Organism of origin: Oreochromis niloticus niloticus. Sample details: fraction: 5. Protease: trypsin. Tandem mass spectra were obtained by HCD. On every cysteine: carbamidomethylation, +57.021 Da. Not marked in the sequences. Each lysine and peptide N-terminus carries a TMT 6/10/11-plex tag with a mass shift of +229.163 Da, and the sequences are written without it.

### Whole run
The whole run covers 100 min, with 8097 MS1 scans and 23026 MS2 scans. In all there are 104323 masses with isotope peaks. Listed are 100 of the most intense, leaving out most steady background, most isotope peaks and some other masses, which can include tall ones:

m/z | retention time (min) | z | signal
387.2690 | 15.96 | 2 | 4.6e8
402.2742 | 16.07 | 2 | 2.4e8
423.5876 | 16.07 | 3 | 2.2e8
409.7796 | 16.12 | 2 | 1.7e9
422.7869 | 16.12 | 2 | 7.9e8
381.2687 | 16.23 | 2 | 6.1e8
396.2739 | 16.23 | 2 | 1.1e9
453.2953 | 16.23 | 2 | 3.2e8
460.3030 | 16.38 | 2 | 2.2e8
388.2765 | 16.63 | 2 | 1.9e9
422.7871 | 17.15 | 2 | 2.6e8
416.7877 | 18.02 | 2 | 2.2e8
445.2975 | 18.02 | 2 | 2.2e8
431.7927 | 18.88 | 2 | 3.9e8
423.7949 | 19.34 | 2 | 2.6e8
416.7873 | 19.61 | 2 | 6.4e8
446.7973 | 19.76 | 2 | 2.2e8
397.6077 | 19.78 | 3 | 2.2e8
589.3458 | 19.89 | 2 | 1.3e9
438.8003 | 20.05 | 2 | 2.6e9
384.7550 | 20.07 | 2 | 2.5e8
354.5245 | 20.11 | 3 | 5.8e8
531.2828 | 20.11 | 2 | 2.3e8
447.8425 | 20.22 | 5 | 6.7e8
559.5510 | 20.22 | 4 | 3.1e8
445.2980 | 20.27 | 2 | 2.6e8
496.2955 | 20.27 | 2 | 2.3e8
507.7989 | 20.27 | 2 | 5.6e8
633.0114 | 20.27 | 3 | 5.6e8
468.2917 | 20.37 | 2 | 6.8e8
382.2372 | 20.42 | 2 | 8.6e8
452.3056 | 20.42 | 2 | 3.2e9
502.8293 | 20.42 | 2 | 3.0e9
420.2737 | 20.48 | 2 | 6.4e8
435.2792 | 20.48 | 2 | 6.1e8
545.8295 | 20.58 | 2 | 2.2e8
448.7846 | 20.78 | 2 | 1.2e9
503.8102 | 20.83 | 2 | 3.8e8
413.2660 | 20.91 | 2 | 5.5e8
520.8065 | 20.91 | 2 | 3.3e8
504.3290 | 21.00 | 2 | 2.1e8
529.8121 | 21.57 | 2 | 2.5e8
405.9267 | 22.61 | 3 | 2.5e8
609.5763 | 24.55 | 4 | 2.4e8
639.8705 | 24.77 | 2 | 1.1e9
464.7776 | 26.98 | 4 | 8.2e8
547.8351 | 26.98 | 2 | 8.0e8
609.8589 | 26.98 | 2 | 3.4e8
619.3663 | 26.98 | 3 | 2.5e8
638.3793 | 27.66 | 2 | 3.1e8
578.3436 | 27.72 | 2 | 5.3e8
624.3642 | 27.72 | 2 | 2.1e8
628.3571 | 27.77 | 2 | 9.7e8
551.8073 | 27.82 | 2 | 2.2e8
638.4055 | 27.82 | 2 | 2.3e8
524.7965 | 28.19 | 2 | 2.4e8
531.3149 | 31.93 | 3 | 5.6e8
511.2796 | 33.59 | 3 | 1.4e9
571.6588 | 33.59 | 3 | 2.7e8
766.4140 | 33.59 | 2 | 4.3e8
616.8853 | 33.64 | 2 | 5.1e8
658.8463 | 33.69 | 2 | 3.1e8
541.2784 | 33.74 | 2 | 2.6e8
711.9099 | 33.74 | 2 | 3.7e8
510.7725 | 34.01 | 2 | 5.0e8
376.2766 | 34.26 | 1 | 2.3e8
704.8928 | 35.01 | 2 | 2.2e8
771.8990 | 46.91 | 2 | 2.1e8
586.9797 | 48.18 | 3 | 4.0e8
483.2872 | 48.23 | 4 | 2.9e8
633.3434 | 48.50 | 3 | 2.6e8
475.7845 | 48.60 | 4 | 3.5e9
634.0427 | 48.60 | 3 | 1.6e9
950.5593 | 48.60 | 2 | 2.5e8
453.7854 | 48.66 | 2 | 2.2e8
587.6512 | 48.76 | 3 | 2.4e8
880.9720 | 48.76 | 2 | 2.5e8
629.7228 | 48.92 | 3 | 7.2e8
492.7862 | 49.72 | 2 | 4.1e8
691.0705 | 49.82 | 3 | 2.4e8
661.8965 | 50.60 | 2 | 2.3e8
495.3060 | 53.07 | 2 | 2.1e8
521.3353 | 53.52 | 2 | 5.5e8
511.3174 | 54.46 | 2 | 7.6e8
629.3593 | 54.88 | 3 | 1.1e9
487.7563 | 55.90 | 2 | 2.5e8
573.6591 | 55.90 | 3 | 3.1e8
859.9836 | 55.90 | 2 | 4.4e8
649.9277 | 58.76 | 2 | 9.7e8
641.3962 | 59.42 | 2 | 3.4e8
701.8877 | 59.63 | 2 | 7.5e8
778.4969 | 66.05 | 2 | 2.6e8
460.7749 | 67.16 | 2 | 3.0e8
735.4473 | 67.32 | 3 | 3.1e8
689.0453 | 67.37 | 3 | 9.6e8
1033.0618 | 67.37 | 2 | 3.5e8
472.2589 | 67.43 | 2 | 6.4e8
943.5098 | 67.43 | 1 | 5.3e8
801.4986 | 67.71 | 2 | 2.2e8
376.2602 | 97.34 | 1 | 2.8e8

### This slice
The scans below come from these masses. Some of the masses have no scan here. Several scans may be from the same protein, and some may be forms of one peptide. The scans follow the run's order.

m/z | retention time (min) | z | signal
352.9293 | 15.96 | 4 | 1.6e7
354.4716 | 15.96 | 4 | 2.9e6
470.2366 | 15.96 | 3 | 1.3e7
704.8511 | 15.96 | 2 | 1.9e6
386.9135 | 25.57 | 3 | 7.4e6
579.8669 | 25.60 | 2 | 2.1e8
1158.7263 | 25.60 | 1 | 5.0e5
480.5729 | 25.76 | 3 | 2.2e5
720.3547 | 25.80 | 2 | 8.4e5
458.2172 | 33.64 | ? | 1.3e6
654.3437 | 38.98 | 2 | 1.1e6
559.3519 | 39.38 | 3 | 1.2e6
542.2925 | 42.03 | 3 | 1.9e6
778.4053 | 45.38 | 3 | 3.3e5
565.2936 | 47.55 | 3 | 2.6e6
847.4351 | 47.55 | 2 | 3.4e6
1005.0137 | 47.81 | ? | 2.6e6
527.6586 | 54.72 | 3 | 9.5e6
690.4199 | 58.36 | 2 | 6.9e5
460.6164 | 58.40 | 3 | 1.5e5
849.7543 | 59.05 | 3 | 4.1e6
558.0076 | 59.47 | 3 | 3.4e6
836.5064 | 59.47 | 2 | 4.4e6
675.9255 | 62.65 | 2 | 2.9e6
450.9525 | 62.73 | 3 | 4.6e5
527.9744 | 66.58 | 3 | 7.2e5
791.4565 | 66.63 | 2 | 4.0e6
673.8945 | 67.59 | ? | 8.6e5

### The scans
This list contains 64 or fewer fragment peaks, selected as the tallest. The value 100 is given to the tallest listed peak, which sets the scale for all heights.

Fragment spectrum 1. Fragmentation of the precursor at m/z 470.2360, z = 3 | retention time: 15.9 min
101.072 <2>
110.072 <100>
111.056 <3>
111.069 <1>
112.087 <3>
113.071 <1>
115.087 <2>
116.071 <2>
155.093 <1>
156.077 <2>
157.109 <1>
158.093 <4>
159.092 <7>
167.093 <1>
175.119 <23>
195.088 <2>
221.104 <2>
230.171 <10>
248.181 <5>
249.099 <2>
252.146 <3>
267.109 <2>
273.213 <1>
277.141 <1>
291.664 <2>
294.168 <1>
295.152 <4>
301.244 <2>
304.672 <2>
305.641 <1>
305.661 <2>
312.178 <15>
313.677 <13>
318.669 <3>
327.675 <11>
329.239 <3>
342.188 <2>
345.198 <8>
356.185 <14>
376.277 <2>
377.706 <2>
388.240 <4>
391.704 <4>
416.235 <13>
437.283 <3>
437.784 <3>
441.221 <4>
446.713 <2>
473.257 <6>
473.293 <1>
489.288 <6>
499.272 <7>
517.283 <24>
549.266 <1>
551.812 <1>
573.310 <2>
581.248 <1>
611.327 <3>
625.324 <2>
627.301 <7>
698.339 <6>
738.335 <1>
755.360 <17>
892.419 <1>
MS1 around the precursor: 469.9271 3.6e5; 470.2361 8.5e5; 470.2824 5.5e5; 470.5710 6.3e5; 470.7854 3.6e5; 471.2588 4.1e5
Assigned peaks:
175.119 y1
312.178 y2
441.221 y3
627.301 y4
698.339 y5
755.360 y6
892.419 y7
446.713 y7++
345.198 b1
416.235 b2
517.283 b3
327.675 b4++
356.185 b5++
391.704 b6++
549.266 b8++
157.109 y1-H2O
158.093 y1-NH3
294.168 y2-H2O
295.152 y2-NH3
305.641 y4-NH3++
738.335 y6-NH3
499.272 b3-H2O
318.669 b4-H2O++
388.240 a2
489.288 a3
167.093 internal HG-CO
195.088 internal HG
249.099 internal EH-H2O
267.109 internal EH
110.072 imm(H)
112.087 imm(R-NH3)
159.092 imm(W)
230.171 cleaved tag
Putative peptide: DATHGAWEHR
Match confidence: confident, 99%
Lower-ranked matches: none

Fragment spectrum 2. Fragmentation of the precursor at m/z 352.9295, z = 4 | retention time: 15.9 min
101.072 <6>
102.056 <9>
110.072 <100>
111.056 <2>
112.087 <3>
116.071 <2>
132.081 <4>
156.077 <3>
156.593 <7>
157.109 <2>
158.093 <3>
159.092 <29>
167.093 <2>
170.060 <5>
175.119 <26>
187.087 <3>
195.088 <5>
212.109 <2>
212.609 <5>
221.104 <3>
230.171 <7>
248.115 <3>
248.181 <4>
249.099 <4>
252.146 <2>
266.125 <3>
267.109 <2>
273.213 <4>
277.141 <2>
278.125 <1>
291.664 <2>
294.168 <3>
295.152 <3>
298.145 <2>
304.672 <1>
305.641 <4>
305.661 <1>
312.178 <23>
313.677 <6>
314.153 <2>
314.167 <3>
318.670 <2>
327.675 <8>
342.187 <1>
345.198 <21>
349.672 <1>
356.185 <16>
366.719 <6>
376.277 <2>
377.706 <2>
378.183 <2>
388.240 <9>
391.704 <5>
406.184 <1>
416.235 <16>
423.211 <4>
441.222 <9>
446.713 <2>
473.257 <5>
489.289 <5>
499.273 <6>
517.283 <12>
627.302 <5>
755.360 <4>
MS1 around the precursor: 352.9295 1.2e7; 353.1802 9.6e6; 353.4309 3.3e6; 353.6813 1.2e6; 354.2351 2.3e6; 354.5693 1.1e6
Same neutral mass as scan 1, in a different charge state and at about the same time. The peaks in common include that scan's b5++, b6++, y1, y2, y3, y4, y6 and y7++.
Assigned peaks:
175.119 y1
312.178 y2
156.593 y2++
441.222 y3
627.302 y4
314.153 y4++
349.672 y5++
755.360 y6
378.183 y6++
446.713 y7++
298.145 y7+++
345.198 b1
416.235 b2
517.283 b3
327.675 b4++
356.185 b5++
391.704 b6++
157.109 y1-H2O
158.093 y1-NH3
294.168 y2-H2O
295.152 y2-NH3
423.211 y3-H2O
212.109 y3-H2O++
305.641 y4-NH3++
499.273 b3-H2O
318.670 b4-H2O++
388.240 a2
489.289 a3
167.093 internal HG-CO
195.088 internal HG
249.099 internal EH-H2O
266.125 internal HGA
267.109 internal EH
102.056 imm(E)
110.072 imm(H)
112.087 imm(R-NH3)
159.092 imm(W)
230.171 cleaved tag
Putative peptide: DATHGAWEHR
Match confidence: confident, 99%
Lower-ranked matches: none

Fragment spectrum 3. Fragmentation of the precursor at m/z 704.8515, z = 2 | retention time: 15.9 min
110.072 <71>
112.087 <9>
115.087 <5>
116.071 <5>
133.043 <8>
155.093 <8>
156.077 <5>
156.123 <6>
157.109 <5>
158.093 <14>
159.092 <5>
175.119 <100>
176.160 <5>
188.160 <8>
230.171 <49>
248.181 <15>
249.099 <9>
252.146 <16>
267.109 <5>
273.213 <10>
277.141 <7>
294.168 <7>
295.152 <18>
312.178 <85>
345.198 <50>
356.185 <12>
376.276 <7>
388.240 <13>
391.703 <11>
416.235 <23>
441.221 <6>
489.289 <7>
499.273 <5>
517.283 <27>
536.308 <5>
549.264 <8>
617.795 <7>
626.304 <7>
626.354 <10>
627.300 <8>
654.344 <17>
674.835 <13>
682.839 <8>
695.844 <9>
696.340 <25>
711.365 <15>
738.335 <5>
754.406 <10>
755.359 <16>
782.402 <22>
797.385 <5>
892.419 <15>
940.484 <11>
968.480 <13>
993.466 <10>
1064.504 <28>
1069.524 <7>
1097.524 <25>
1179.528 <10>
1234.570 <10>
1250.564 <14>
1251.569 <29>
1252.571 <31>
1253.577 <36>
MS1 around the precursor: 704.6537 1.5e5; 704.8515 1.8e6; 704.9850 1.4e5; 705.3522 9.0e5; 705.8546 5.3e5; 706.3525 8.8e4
Same neutral mass as scan 2, at another charge and at about the same time. The peaks in common include scan 2's b3, b5++, b6++, y1, y2, y3, y4 and y6.
Assigned peaks:
175.119 y1
312.178 y2
441.221 y3
627.300 y4
755.359 y6
892.419 y7
993.466 y8
1064.504 y9
345.198 b1
416.235 b2
517.283 b3
654.344 b4
711.365 b5
356.185 b5++
782.402 b6
391.703 b6++
968.480 b7
1097.524 b8
549.264 b8++
617.795 b9++
157.109 y1-H2O
158.093 y1-NH3
294.168 y2-H2O
295.152 y2-NH3
738.335 y6-NH3
499.273 b3-H2O
388.240 a2
489.289 a3
754.406 a6
940.484 a7
1069.524 a8
695.844 precursor-H2O++
696.340 precursor-NH3++
249.099 internal EH-H2O
267.109 internal EH
110.072 imm(H)
112.087 imm(R-NH3)
159.092 imm(W)
230.171 cleaved tag
Putative peptide: DATHGAWEHR
Match confidence: confident, 99%
Lower-ranked matches: none

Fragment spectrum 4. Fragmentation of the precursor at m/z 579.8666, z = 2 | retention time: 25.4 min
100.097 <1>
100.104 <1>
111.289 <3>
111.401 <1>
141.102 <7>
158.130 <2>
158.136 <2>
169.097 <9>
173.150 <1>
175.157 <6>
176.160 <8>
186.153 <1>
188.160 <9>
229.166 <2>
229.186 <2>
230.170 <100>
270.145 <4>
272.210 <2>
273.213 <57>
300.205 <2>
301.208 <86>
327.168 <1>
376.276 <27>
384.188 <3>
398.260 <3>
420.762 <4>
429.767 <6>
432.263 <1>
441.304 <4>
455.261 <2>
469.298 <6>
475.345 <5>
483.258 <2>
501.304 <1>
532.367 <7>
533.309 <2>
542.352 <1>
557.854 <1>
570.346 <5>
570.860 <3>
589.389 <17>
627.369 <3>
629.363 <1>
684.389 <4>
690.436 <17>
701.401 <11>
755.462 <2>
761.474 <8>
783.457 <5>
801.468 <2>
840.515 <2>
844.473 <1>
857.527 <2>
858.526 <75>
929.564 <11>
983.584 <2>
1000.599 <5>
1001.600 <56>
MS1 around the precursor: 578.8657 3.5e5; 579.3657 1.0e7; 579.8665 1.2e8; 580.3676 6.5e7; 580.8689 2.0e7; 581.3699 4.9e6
Assigned peaks:
376.276 y1
475.345 y2
532.367 y3
589.389 y4
690.436 y5
761.474 y6
858.526 y7
429.767 y7++
301.208 b1
398.260 b2
469.298 b3
570.346 b4
627.369 b5
684.389 b6
783.457 b7
840.515 y7-H2O
420.762 y7-H2O++
273.213 a1
441.304 a3
542.352 a4
755.462 a7
570.860 precursor-H2O++
141.102 internal PA-CO
169.097 internal PA
270.145 internal PAT
327.168 internal PATG
384.188 internal PATGG
483.258 internal PATGGV
230.170 cleaved tag
Putative peptide: APATGGVK
Match confidence: confident, 99%
Lower-ranked matches: none

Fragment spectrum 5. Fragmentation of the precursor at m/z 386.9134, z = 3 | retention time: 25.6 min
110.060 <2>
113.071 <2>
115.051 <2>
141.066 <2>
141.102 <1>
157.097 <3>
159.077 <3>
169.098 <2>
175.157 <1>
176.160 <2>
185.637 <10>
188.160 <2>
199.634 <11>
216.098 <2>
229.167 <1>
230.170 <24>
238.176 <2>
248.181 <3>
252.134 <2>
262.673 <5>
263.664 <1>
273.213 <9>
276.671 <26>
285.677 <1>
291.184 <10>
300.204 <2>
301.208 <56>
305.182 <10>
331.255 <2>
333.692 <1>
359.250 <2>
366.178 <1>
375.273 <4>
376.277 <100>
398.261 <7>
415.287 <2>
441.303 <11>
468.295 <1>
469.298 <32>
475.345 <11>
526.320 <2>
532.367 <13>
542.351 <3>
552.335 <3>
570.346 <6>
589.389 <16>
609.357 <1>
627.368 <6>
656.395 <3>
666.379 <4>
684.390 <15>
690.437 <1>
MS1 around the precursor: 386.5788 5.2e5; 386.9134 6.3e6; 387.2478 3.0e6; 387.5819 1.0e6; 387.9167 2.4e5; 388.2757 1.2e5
Same neutral mass as scan 4, in a different charge state and at about the same time. Shared peaks include scan 4's b4, b5, b6, y1, y2, y3, y4 and y5.
Assigned peaks:
376.277 y1
475.345 y2
238.176 y2++
532.367 y3
589.389 y4
690.437 y5
301.208 b1
398.261 b2
469.298 b3
570.346 b4
627.368 b5
684.390 b6
359.250 y1-NH3
552.335 b4-H2O
609.357 b5-H2O
666.379 b6-H2O
273.213 a1
441.303 a3
542.351 a4
656.395 a6
115.051 internal GG
141.066 internal TG-H2O
141.102 internal PA-CO
157.097 internal GV
159.077 internal TG
169.098 internal PA
216.098 internal TGG
230.170 cleaved tag
Putative peptide: APATGGVK
Match confidence: confident, 99%
Lower-ranked matches: none

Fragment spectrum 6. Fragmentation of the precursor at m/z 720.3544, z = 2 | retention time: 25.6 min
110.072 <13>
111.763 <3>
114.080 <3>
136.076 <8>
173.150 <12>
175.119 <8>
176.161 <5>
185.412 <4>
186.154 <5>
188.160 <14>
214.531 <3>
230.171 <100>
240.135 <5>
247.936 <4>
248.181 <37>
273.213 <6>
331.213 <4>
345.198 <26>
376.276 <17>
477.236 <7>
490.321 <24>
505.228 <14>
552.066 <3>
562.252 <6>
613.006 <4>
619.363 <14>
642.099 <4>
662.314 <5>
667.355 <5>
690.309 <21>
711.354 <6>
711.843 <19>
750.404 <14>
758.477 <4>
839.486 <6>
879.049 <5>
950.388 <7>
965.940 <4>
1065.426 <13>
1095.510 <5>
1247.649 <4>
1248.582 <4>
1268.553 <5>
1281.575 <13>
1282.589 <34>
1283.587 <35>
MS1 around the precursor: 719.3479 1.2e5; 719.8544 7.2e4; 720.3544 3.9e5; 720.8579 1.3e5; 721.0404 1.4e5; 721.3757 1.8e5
Assigned peaks:
376.276 y1
490.321 y2
619.363 y3
750.404 y4
1095.510 y7
345.198 b1
505.228 b2
562.252 b3
690.309 b4
950.388 b6
477.236 a2
662.314 a4
711.354 precursor-H2O++
711.843 precursor-NH3++
230.171 cleaved tag
Putative peptide: DCGQMENK
Match confidence: confident, 99%
Lower-ranked matches: none

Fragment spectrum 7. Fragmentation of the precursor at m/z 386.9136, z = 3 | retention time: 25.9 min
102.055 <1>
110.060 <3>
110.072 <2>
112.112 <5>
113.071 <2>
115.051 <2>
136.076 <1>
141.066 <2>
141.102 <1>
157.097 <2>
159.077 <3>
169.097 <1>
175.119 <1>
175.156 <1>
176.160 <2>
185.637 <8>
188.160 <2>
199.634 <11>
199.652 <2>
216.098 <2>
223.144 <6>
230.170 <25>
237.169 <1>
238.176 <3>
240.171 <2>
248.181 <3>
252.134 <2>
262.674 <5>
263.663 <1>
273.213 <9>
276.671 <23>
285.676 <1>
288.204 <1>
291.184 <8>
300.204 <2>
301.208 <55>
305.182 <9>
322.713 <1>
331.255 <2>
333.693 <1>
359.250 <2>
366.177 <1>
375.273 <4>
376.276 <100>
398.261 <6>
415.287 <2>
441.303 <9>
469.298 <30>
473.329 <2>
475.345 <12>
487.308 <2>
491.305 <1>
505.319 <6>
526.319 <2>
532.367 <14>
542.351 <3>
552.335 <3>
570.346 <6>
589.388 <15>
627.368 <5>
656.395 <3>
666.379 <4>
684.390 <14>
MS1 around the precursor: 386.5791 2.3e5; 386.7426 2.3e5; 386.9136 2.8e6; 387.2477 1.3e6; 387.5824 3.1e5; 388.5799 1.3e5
The same neutral mass as scan 4, in a different charge state and at about the same time. Recurring here: that scan's b3, b4, b5, b6, y1, y2, y3 and y4.
Assigned peaks:
376.276 y1
475.345 y2
238.176 y2++
532.367 y3
589.388 y4
301.208 b1
398.261 b2
469.298 b3
570.346 b4
627.368 b5
684.390 b6
359.250 y1-NH3
552.335 b4-H2O
666.379 b6-H2O
273.213 a1
441.303 a3
542.351 a4
656.395 a6
115.051 internal GG
141.066 internal TG-H2O
141.102 internal PA-CO
157.097 internal GV
159.077 internal TG
169.097 internal PA
216.098 internal TGG
230.170 cleaved tag
Putative peptide: APATGGVK
Match confidence: confident, 99%
Lower-ranked matches: none

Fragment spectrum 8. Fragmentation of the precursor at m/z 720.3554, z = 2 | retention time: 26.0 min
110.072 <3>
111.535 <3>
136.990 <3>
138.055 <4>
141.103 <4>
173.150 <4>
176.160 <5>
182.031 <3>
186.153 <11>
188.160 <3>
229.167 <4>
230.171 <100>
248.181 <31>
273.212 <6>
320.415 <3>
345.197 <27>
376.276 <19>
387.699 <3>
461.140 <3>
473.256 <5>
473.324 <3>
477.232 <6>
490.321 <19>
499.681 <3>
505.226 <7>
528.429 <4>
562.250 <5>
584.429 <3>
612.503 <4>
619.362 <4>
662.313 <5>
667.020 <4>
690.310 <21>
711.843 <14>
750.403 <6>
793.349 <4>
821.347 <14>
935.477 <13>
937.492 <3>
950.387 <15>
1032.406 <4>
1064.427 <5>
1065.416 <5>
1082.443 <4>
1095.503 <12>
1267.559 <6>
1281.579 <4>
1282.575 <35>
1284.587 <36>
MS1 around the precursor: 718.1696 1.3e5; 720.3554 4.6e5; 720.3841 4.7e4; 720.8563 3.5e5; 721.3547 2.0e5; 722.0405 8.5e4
Same precursor as scan 6 and at about the same time. Shared peaks include that scan's b3, b4, b6, y1, y2, y3, y4 and y7.
Assigned peaks:
376.276 y1
490.321 y2
619.362 y3
750.403 y4
935.477 y6
1095.503 y7
345.197 b1
505.226 b2
562.250 b3
690.310 b4
821.347 b5
950.387 b6
1064.427 b7
477.232 a2
662.313 a4
793.349 a5
711.843 precursor-NH3++
230.171 cleaved tag
Putative peptide: DCGQMENK
Match confidence: confident, 99%
Lower-ranked matches: none

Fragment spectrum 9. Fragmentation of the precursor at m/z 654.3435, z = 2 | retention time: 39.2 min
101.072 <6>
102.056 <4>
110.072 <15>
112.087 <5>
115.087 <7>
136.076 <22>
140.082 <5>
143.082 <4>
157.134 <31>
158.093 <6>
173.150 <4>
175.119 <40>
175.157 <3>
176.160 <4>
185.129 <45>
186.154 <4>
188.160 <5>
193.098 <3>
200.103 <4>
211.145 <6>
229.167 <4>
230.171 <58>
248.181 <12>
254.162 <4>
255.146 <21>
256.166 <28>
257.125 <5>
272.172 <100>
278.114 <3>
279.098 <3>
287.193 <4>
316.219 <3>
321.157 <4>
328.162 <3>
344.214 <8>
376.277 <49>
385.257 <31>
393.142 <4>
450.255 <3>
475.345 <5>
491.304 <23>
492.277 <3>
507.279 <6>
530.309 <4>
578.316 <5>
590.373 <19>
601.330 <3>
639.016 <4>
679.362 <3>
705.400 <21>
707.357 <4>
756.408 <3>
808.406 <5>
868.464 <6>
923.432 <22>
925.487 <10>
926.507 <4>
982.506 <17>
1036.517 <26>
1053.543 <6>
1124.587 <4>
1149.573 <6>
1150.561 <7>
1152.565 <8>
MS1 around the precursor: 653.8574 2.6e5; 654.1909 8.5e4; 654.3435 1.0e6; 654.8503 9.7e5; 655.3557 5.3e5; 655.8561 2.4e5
Assigned peaks:
175.119 y1
272.172 y2
385.257 y3
601.330 y5
344.214 b1
507.279 b2
578.316 b3
707.357 b4
808.406 b5
923.432 b6
1036.517 b7
158.093 y1-NH3
254.162 y2-H2O
255.146 y2-NH3
316.219 a1
679.362 a4
102.056 imm(E)
112.087 imm(R-NH3)
136.076 imm(Y)
230.171 cleaved tag
Putative peptide: NYAETDLPR
Match confidence: confident, 99%
Lower-ranked matches: none

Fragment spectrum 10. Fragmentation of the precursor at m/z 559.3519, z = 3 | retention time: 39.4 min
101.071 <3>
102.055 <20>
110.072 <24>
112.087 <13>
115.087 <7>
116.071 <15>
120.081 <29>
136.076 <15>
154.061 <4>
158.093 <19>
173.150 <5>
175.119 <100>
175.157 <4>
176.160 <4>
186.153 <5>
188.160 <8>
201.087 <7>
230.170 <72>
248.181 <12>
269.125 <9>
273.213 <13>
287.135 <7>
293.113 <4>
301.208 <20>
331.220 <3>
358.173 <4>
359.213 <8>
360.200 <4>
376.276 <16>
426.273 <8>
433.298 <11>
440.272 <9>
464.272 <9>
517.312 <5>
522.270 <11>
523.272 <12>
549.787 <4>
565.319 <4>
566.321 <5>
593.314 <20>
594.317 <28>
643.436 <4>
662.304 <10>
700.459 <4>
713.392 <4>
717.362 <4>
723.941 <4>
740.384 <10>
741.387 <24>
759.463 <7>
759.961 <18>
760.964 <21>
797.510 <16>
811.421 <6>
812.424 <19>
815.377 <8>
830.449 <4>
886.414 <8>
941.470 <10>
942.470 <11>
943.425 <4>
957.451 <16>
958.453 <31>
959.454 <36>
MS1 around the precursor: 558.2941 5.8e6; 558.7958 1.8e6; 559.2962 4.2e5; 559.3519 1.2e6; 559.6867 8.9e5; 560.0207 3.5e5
Assigned peaks:
376.276 y1
433.298 y2
643.436 y4
700.459 y5
797.510 y6
359.213 b1
440.272 b3++
517.312 b5++
331.220 a1
102.055 imm(E)
136.076 imm(Y)
230.170 cleaved tag
Putative peptide: EYKPGPIGK
Match confidence: probable, 90%
Lower-ranked matches: none
Probable second peptide in the scan: AYEFAER, charge 2, m/z 557.79; its peaks: y1 175.119, b2 464.272, y4 522.270, b3 593.314, b4 740.384, b5 811.421

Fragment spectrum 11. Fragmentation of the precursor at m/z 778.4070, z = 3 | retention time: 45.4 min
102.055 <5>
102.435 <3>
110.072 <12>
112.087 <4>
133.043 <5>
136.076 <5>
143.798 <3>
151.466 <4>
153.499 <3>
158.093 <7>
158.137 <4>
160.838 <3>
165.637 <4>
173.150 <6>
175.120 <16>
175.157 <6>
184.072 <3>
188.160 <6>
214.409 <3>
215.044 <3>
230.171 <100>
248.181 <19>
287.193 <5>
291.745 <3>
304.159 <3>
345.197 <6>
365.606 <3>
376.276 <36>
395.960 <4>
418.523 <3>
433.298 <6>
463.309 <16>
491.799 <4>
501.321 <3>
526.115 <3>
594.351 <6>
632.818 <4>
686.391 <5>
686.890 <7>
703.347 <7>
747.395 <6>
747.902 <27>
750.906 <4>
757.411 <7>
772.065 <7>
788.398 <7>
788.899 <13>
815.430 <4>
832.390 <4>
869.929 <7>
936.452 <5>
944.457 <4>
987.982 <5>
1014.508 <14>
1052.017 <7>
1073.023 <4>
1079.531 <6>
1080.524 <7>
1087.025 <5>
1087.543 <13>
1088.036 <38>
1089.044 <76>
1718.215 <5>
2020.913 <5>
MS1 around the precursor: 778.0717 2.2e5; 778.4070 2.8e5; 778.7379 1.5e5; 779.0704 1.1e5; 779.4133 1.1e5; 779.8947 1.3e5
Assigned peaks:
376.276 y1
463.309 y2
594.351 y3
757.411 y4
1014.508 y7
686.391 y8++
750.906 y9++
815.430 y10++
944.457 y12++
987.982 y13++
287.193 b1
703.347 b5
832.390 b6
788.398 b11++
869.929 b12++
772.065 precursor-H2O+++
102.055 imm(E)
136.076 imm(Y)
230.171 cleaved tag
686.890 y8++ isotope
788.899 b11++ isotope
Putative peptide: GASEEEEKGAEYMSK isolated at M+1
Match confidence: confident, 99%
Lower-ranked matches: none

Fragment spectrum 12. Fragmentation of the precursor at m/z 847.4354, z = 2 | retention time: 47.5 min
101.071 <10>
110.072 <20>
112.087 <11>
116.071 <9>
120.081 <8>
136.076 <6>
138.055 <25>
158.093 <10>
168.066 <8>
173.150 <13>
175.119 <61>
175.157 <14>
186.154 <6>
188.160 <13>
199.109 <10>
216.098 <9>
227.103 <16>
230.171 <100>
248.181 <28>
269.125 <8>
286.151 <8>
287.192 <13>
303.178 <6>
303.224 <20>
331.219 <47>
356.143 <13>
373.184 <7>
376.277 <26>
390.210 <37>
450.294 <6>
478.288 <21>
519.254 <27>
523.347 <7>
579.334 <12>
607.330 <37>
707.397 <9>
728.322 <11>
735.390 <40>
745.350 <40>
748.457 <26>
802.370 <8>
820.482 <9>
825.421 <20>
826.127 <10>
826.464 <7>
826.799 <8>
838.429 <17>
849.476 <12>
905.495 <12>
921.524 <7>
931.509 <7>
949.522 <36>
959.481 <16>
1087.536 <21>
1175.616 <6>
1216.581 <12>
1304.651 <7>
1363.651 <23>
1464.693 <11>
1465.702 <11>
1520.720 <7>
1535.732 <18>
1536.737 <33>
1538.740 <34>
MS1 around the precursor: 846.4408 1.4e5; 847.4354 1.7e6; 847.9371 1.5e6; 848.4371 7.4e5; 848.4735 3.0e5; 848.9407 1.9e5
Assigned peaks:
175.119 y1
303.178 y2
390.210 y3
519.254 y4
745.350 y6
959.481 y8
1087.536 y9
1216.581 y10
1363.651 y11
331.219 b1
478.288 b2
607.330 b3
735.390 b4
949.522 b6
1175.616 b8
1304.651 b9
158.093 y1-NH3
286.151 y2-NH3
728.322 y6-NH3
931.509 b6-H2O
303.224 a1
450.294 a2
579.334 a3
707.397 a4
921.524 a6
838.429 precursor-H2O++
199.109 internal TP
216.098 internal SQ
227.103 internal PE
356.143 internal PEE
101.071 imm(Q)
112.087 imm(R-NH3)
120.081 imm(F)
230.171 cleaved tag
Putative peptide: TFEQLTPEESQR
Match confidence: confident, 99%
Lower-ranked matches: none

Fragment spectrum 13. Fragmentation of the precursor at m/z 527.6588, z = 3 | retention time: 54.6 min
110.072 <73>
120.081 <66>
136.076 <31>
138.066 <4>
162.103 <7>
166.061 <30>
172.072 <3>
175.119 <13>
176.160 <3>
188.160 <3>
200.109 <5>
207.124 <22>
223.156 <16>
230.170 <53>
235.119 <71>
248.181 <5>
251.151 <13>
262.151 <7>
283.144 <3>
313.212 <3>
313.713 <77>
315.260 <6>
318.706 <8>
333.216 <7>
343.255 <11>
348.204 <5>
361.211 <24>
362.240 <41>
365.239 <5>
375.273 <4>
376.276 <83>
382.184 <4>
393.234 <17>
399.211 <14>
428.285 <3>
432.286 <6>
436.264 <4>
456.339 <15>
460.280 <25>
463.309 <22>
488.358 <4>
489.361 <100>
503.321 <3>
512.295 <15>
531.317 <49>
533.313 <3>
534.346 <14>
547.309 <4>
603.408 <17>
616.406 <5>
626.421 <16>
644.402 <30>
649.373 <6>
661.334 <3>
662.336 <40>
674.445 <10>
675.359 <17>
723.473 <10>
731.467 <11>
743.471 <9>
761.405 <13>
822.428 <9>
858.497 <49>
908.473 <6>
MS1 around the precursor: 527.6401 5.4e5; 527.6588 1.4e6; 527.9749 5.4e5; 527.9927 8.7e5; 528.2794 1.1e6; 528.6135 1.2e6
Assigned peaks:
376.276 y1
489.361 y2
626.421 y3
313.713 y3++
723.473 y4
362.240 y4++
361.211 b1
460.280 b2
531.317 b3
644.402 b4
743.471 b5
858.497 b6
333.216 a1
432.286 a2
503.321 a3
616.406 a4
207.124 internal PH-CO
223.156 internal HI-CO
235.119 internal PH
251.151 internal HI
348.204 internal PHI
110.072 imm(H)
230.170 cleaved tag
Putative peptide: MVAIVDPHIK
Match confidence: confident, 99%
Lower-ranked matches: none

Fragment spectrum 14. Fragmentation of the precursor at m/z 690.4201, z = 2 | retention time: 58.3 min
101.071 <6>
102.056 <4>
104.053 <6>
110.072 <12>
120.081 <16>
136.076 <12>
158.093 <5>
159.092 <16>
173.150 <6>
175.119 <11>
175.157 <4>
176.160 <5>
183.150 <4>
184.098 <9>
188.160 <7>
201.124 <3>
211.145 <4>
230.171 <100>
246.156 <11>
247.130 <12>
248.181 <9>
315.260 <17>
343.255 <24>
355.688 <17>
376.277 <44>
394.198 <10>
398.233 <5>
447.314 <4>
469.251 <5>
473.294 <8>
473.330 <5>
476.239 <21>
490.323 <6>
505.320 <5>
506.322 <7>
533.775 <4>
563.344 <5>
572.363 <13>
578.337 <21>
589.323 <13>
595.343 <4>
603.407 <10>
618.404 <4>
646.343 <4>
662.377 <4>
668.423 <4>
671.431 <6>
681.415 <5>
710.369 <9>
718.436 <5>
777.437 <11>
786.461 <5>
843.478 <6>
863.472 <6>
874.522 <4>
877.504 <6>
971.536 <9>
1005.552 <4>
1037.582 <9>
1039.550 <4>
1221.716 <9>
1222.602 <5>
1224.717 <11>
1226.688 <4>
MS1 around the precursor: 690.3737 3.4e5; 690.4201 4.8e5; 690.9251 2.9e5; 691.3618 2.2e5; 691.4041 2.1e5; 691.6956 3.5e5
Assigned peaks:
376.277 y1
490.323 y2
603.407 y3
718.436 y4
874.522 y6
1037.582 y7
343.255 b1
506.322 b2
563.344 b3
777.437 b5
473.294 y2-NH3
315.260 a1
681.415 precursor-H2O++
136.076 imm(Y)
230.171 cleaved tag
Putative peptide: LYGVDLNK
Match confidence: probable, 90%
Lower-ranked matches: none
Probable second peptide in the scan: LHDDINEEWISDK, charge 3, m/z 691.36; its peaks: y3 578.337, b3 595.343, b4 710.369, y5 877.504

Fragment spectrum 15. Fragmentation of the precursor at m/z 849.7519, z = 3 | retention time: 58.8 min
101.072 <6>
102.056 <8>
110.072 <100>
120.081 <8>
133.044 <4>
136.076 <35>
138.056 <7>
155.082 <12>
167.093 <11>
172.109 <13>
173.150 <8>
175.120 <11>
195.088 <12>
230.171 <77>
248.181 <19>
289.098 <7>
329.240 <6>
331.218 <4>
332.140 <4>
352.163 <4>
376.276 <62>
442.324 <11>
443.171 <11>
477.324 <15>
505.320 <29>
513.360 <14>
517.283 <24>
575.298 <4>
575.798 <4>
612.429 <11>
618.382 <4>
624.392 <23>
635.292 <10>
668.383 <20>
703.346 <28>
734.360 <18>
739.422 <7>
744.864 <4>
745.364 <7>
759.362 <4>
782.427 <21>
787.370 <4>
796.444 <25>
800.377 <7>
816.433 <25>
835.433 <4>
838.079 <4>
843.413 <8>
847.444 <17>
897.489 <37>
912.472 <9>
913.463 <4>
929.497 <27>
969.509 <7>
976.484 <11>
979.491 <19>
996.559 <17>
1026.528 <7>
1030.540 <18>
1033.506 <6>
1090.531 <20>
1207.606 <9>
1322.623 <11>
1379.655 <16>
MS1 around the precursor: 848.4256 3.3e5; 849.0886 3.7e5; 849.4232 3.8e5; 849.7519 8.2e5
Assigned peaks:
376.276 y1
505.320 y2
668.383 y3
782.427 y4
929.497 y5
1030.540 y6
331.218 b1
517.283 b3
703.346 b5
816.433 b6
979.491 b7
1207.606 b9
1322.623 b10
1379.655 b11
912.472 y5-NH3
575.298 y7-H2O++
575.798 y7-NH3++
913.463 y13-H2O++
800.377 b13-H2O++
843.413 precursor-H2O+++
167.093 internal GH-CO
195.088 internal GH
102.056 imm(E)
110.072 imm(H)
120.081 imm(F)
136.076 imm(Y)
230.171 cleaved tag
Putative peptide: TADGELYIDDGHTFNYEK isolated at M+1
Match confidence: probable, 90%
Lower-ranked matches: none

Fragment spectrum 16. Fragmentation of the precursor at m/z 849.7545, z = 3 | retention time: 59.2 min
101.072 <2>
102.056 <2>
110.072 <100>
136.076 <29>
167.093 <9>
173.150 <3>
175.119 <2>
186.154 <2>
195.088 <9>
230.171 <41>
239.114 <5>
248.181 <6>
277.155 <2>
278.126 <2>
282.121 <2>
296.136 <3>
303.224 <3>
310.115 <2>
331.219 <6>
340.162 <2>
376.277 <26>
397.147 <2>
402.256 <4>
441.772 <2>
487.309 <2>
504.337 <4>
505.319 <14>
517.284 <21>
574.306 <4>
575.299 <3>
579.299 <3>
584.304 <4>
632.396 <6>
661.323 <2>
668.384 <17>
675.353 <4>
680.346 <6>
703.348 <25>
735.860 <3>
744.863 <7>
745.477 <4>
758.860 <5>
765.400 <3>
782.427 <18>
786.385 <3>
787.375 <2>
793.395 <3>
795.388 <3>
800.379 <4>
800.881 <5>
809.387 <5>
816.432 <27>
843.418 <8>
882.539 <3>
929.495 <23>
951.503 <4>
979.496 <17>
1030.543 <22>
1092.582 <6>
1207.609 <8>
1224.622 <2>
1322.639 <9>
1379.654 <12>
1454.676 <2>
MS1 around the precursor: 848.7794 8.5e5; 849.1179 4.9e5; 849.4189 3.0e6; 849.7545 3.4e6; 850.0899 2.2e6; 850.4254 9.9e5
Assigned peaks:
376.277 y1
505.319 y2
668.384 y3
782.427 y4
929.495 y5
1030.543 y6
584.304 y7++
1224.622 y8
1454.676 y10
331.219 b1
402.256 b2
517.284 b3
574.306 b4
703.348 b5
816.432 b6
979.496 b7
1092.582 b8
1207.609 b9
1322.639 b10
1379.654 b11
758.860 b12++
809.387 b13++
487.309 y2-H2O
765.400 y4-NH3
575.299 y7-H2O++
661.323 y9-H2O++
800.379 b13-H2O++
303.224 a1
675.353 a5
951.503 a7
843.418 precursor-H2O+++
167.093 internal GH-CO
195.088 internal GH
239.114 internal HT
277.155 internal LY
278.126 internal GHT-H2O
296.136 internal GHT
310.115 internal DGH
102.056 imm(E)
110.072 imm(H)
136.076 imm(Y)
230.171 cleaved tag
800.881 b13-H2O++ isotope
Putative peptide: TADGELYIDDGHTFNYEK isolated at M+1
Match confidence: confident, 99%
Lower-ranked matches: none

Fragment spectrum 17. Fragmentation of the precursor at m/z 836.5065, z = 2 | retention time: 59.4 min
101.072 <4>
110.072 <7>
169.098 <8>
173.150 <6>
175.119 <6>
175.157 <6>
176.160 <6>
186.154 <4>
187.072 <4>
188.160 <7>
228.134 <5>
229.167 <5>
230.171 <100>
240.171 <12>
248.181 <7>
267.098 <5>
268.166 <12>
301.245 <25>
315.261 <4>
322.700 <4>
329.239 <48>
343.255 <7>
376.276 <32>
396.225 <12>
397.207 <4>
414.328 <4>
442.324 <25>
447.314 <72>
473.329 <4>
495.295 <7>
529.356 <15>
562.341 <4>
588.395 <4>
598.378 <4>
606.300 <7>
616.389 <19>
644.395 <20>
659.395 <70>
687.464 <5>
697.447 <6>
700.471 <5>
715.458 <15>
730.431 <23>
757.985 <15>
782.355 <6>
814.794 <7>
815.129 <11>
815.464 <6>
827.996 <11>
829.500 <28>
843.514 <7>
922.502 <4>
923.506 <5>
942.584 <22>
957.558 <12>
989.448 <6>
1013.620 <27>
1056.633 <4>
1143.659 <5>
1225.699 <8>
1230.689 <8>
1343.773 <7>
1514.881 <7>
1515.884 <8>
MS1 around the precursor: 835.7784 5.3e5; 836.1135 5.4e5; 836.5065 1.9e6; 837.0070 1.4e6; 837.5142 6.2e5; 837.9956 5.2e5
Assigned peaks:
376.276 y1
447.314 y2
562.341 y3
659.395 y4
730.431 y5
843.514 y6
957.558 y7
1056.633 y8
1143.659 y9
1230.689 y10
1343.773 y11
329.239 b1
442.324 b2
529.356 b3
616.389 b4
715.458 b5
829.500 b6
942.584 b7
1013.620 b8
1225.699 b10
598.378 b4-H2O
697.447 b5-H2O
301.245 a1
414.328 a2
588.395 a4
687.464 a5
827.996 precursor-NH3++
169.098 internal AP
187.072 internal DA
228.134 internal NL
396.225 internal NLAP
397.207 internal LAPD
230.171 cleaved tag
Putative peptide: VLSSVNLAPDAK
Match confidence: confident, 99%
Lower-ranked matches: none

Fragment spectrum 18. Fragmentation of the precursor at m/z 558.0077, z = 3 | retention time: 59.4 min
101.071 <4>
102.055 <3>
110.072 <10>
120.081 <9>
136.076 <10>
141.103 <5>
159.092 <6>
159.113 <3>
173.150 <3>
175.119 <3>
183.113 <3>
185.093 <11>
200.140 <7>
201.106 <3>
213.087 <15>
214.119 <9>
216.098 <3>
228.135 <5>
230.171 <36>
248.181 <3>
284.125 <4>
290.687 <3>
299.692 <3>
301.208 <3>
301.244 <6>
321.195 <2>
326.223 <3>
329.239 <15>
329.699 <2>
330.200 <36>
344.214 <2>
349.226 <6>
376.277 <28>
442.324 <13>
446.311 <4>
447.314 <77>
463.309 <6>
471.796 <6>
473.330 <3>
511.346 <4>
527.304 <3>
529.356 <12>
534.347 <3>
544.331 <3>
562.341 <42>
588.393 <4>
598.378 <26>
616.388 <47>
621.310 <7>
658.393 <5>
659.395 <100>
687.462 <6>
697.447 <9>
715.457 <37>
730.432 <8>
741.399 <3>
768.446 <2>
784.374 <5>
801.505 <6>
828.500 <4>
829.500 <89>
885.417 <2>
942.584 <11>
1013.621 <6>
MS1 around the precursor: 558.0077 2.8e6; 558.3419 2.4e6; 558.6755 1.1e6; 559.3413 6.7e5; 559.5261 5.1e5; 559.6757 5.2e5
The same neutral mass as scan 17, in a different charge state and at about the same time. The peaks in common include scan 17's b6, b7, b8, y1, y2, y3, y4 and y5.
Assigned peaks:
376.277 y1
447.314 y2
562.341 y3
659.395 y4
330.200 y4++
730.432 y5
329.239 b1
442.324 b2
529.356 b3
616.388 b4
715.457 b5
829.500 b6
942.584 b7
1013.621 b8
544.331 y3-H2O
321.195 y4-H2O++
511.346 b3-H2O
598.378 b4-H2O
697.447 b5-H2O
301.244 a1
588.393 a4
687.462 a5
801.505 a6
185.093 internal PD-CO
200.140 internal NL-CO
213.087 internal PD
214.119 internal VN
228.135 internal NL
284.125 internal APD
230.171 cleaved tag
Putative peptide: VLSSVNLAPDAK
Match confidence: confident, 99%
Lower-ranked matches: none

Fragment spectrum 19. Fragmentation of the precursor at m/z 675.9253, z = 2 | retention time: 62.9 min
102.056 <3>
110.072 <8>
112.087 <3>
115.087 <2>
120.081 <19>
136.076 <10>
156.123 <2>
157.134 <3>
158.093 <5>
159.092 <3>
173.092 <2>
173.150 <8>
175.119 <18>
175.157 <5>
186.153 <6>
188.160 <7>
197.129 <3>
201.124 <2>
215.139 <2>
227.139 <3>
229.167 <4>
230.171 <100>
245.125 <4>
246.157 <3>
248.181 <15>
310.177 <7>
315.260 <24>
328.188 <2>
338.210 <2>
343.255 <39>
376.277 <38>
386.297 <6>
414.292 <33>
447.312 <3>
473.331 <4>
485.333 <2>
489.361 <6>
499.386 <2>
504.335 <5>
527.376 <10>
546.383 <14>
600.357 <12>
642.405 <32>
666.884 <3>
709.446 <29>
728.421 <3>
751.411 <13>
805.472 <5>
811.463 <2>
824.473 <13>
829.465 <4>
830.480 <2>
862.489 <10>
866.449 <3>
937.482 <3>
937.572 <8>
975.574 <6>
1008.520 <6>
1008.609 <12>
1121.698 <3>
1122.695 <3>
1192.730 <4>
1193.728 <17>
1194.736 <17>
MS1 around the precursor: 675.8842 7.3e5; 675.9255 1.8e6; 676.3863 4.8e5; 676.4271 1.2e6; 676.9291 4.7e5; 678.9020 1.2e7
Assigned peaks:
376.277 y1
489.361 y2
546.383 y3
709.446 y4
824.473 y5
343.255 b1
414.292 b2
527.376 b3
642.405 b4
805.472 b5
862.489 b6
975.574 b7
315.260 a1
386.297 a2
499.386 a3
136.076 imm(Y)
230.171 cleaved tag
Putative peptide: LAIDYGIK
Match confidence: confident, 99%
Lower-ranked matches: none

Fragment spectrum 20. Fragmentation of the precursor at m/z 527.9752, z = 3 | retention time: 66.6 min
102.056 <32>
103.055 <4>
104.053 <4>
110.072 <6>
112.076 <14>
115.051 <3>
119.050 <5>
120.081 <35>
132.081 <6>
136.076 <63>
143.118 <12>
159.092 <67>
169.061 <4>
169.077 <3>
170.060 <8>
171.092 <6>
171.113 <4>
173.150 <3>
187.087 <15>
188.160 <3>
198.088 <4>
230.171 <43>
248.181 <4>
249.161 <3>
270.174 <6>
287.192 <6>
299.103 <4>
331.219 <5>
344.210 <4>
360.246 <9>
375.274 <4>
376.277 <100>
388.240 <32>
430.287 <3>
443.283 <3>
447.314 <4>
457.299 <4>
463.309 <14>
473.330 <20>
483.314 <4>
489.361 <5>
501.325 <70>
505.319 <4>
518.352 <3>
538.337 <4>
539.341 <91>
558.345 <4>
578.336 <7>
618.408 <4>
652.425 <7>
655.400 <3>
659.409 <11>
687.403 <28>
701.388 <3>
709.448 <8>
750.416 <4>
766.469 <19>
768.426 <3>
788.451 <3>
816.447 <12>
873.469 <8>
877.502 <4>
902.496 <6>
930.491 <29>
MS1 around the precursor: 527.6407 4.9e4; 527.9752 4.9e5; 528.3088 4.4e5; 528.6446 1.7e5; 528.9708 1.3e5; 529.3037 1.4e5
Assigned peaks:
376.277 y1
539.341 y2
270.174 y2++
652.425 y3
709.448 y4
766.469 y5
287.192 b1
388.240 b2
501.325 b3
687.403 b4
816.447 b5
873.469 b6
930.491 b7
877.502 y6-H2O
483.314 b3-H2O
360.246 a2
473.330 a3
659.409 a4
788.451 a5
902.496 a7
115.051 internal GG
143.118 internal GL-CO
171.113 internal GL
102.056 imm(E)
136.076 imm(Y)
159.092 imm(W)
230.171 cleaved tag
Putative peptide: GTLWEGGLYK
Match confidence: confident, 99%
Lower-ranked matches: none

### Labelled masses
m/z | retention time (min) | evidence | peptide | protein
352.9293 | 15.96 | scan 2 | DATHGAWEHR | GANAB
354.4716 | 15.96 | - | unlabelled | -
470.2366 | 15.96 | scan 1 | DATHGAWEHR | GANAB
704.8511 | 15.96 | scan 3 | DATHGAWEHR | GANAB
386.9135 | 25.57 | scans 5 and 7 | APATGGVK | Core Histone H2A/H2B/H3 domain-containing protein (A0A669BLF9)
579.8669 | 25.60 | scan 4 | APATGGVK | Core Histone H2A/H2B/H3 domain-containing protein (A0A669BLF9)
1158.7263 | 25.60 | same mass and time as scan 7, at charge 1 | APATGGVK | Core Histone H2A/H2B/H3 domain-containing protein (A0A669BLF9)
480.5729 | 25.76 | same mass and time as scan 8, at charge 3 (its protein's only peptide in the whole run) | DCGQMENK | UBXN7 (rests on one peptide)
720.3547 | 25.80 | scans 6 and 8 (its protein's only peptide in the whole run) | DCGQMENK | UBXN7 (rests on one peptide)
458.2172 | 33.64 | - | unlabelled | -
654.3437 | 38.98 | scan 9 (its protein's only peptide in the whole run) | NYAETDLPR | EEFSEC (rests on one peptide)
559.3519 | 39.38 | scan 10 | EYKPGPIGK | PRRC2C
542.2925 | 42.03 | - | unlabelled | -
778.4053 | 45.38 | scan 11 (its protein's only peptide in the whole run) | GASEEEEKGAEYMSK isolated at M+1 | SCIN (rests on one peptide)
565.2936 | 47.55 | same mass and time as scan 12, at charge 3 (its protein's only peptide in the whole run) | TFEQLTPEESQR | calua (rests on one peptide)
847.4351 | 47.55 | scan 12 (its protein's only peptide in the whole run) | TFEQLTPEESQR | calua (rests on one peptide)
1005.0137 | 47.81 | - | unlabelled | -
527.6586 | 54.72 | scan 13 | MVAIVDPHIK | GANAB
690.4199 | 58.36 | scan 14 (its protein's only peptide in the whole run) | LYGVDLNK | DPAGT1 (rests on one peptide)
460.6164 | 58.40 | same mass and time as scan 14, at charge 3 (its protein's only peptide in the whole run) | LYGVDLNK | DPAGT1 (rests on one peptide)
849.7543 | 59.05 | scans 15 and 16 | TADGELYIDDGHTFNYEK isolated at M+1 | GANAB
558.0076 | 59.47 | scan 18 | VLSSVNLAPDAK | GANAB
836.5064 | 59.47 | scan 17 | VLSSVNLAPDAK | GANAB
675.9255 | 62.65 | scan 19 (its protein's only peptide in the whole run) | LAIDYGIK | small monomeric GTPase (I3J5G6) (rests on one peptide)
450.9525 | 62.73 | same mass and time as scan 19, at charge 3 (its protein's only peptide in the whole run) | LAIDYGIK | small monomeric GTPase (I3J5G6) (rests on one peptide)
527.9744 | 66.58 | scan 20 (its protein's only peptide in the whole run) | GTLWEGGLYK | SUMO-conjugating enzyme UBC9 (A0A669C4W2) (rests on one peptide)
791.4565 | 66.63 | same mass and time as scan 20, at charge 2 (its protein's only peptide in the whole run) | GTLWEGGLYK | SUMO-conjugating enzyme UBC9 (A0A669C4W2) (rests on one peptide)
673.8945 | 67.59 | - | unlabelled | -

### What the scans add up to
- Scans 1, 2, 3, 13, 15, 16, 17 and 18: 4 peptides of Neutral alpha-glucosidase AB (GANAB, I3JCS3). These scans cover residues 472-481, 568-577, 847-864 and 878-889 of its 951 residues.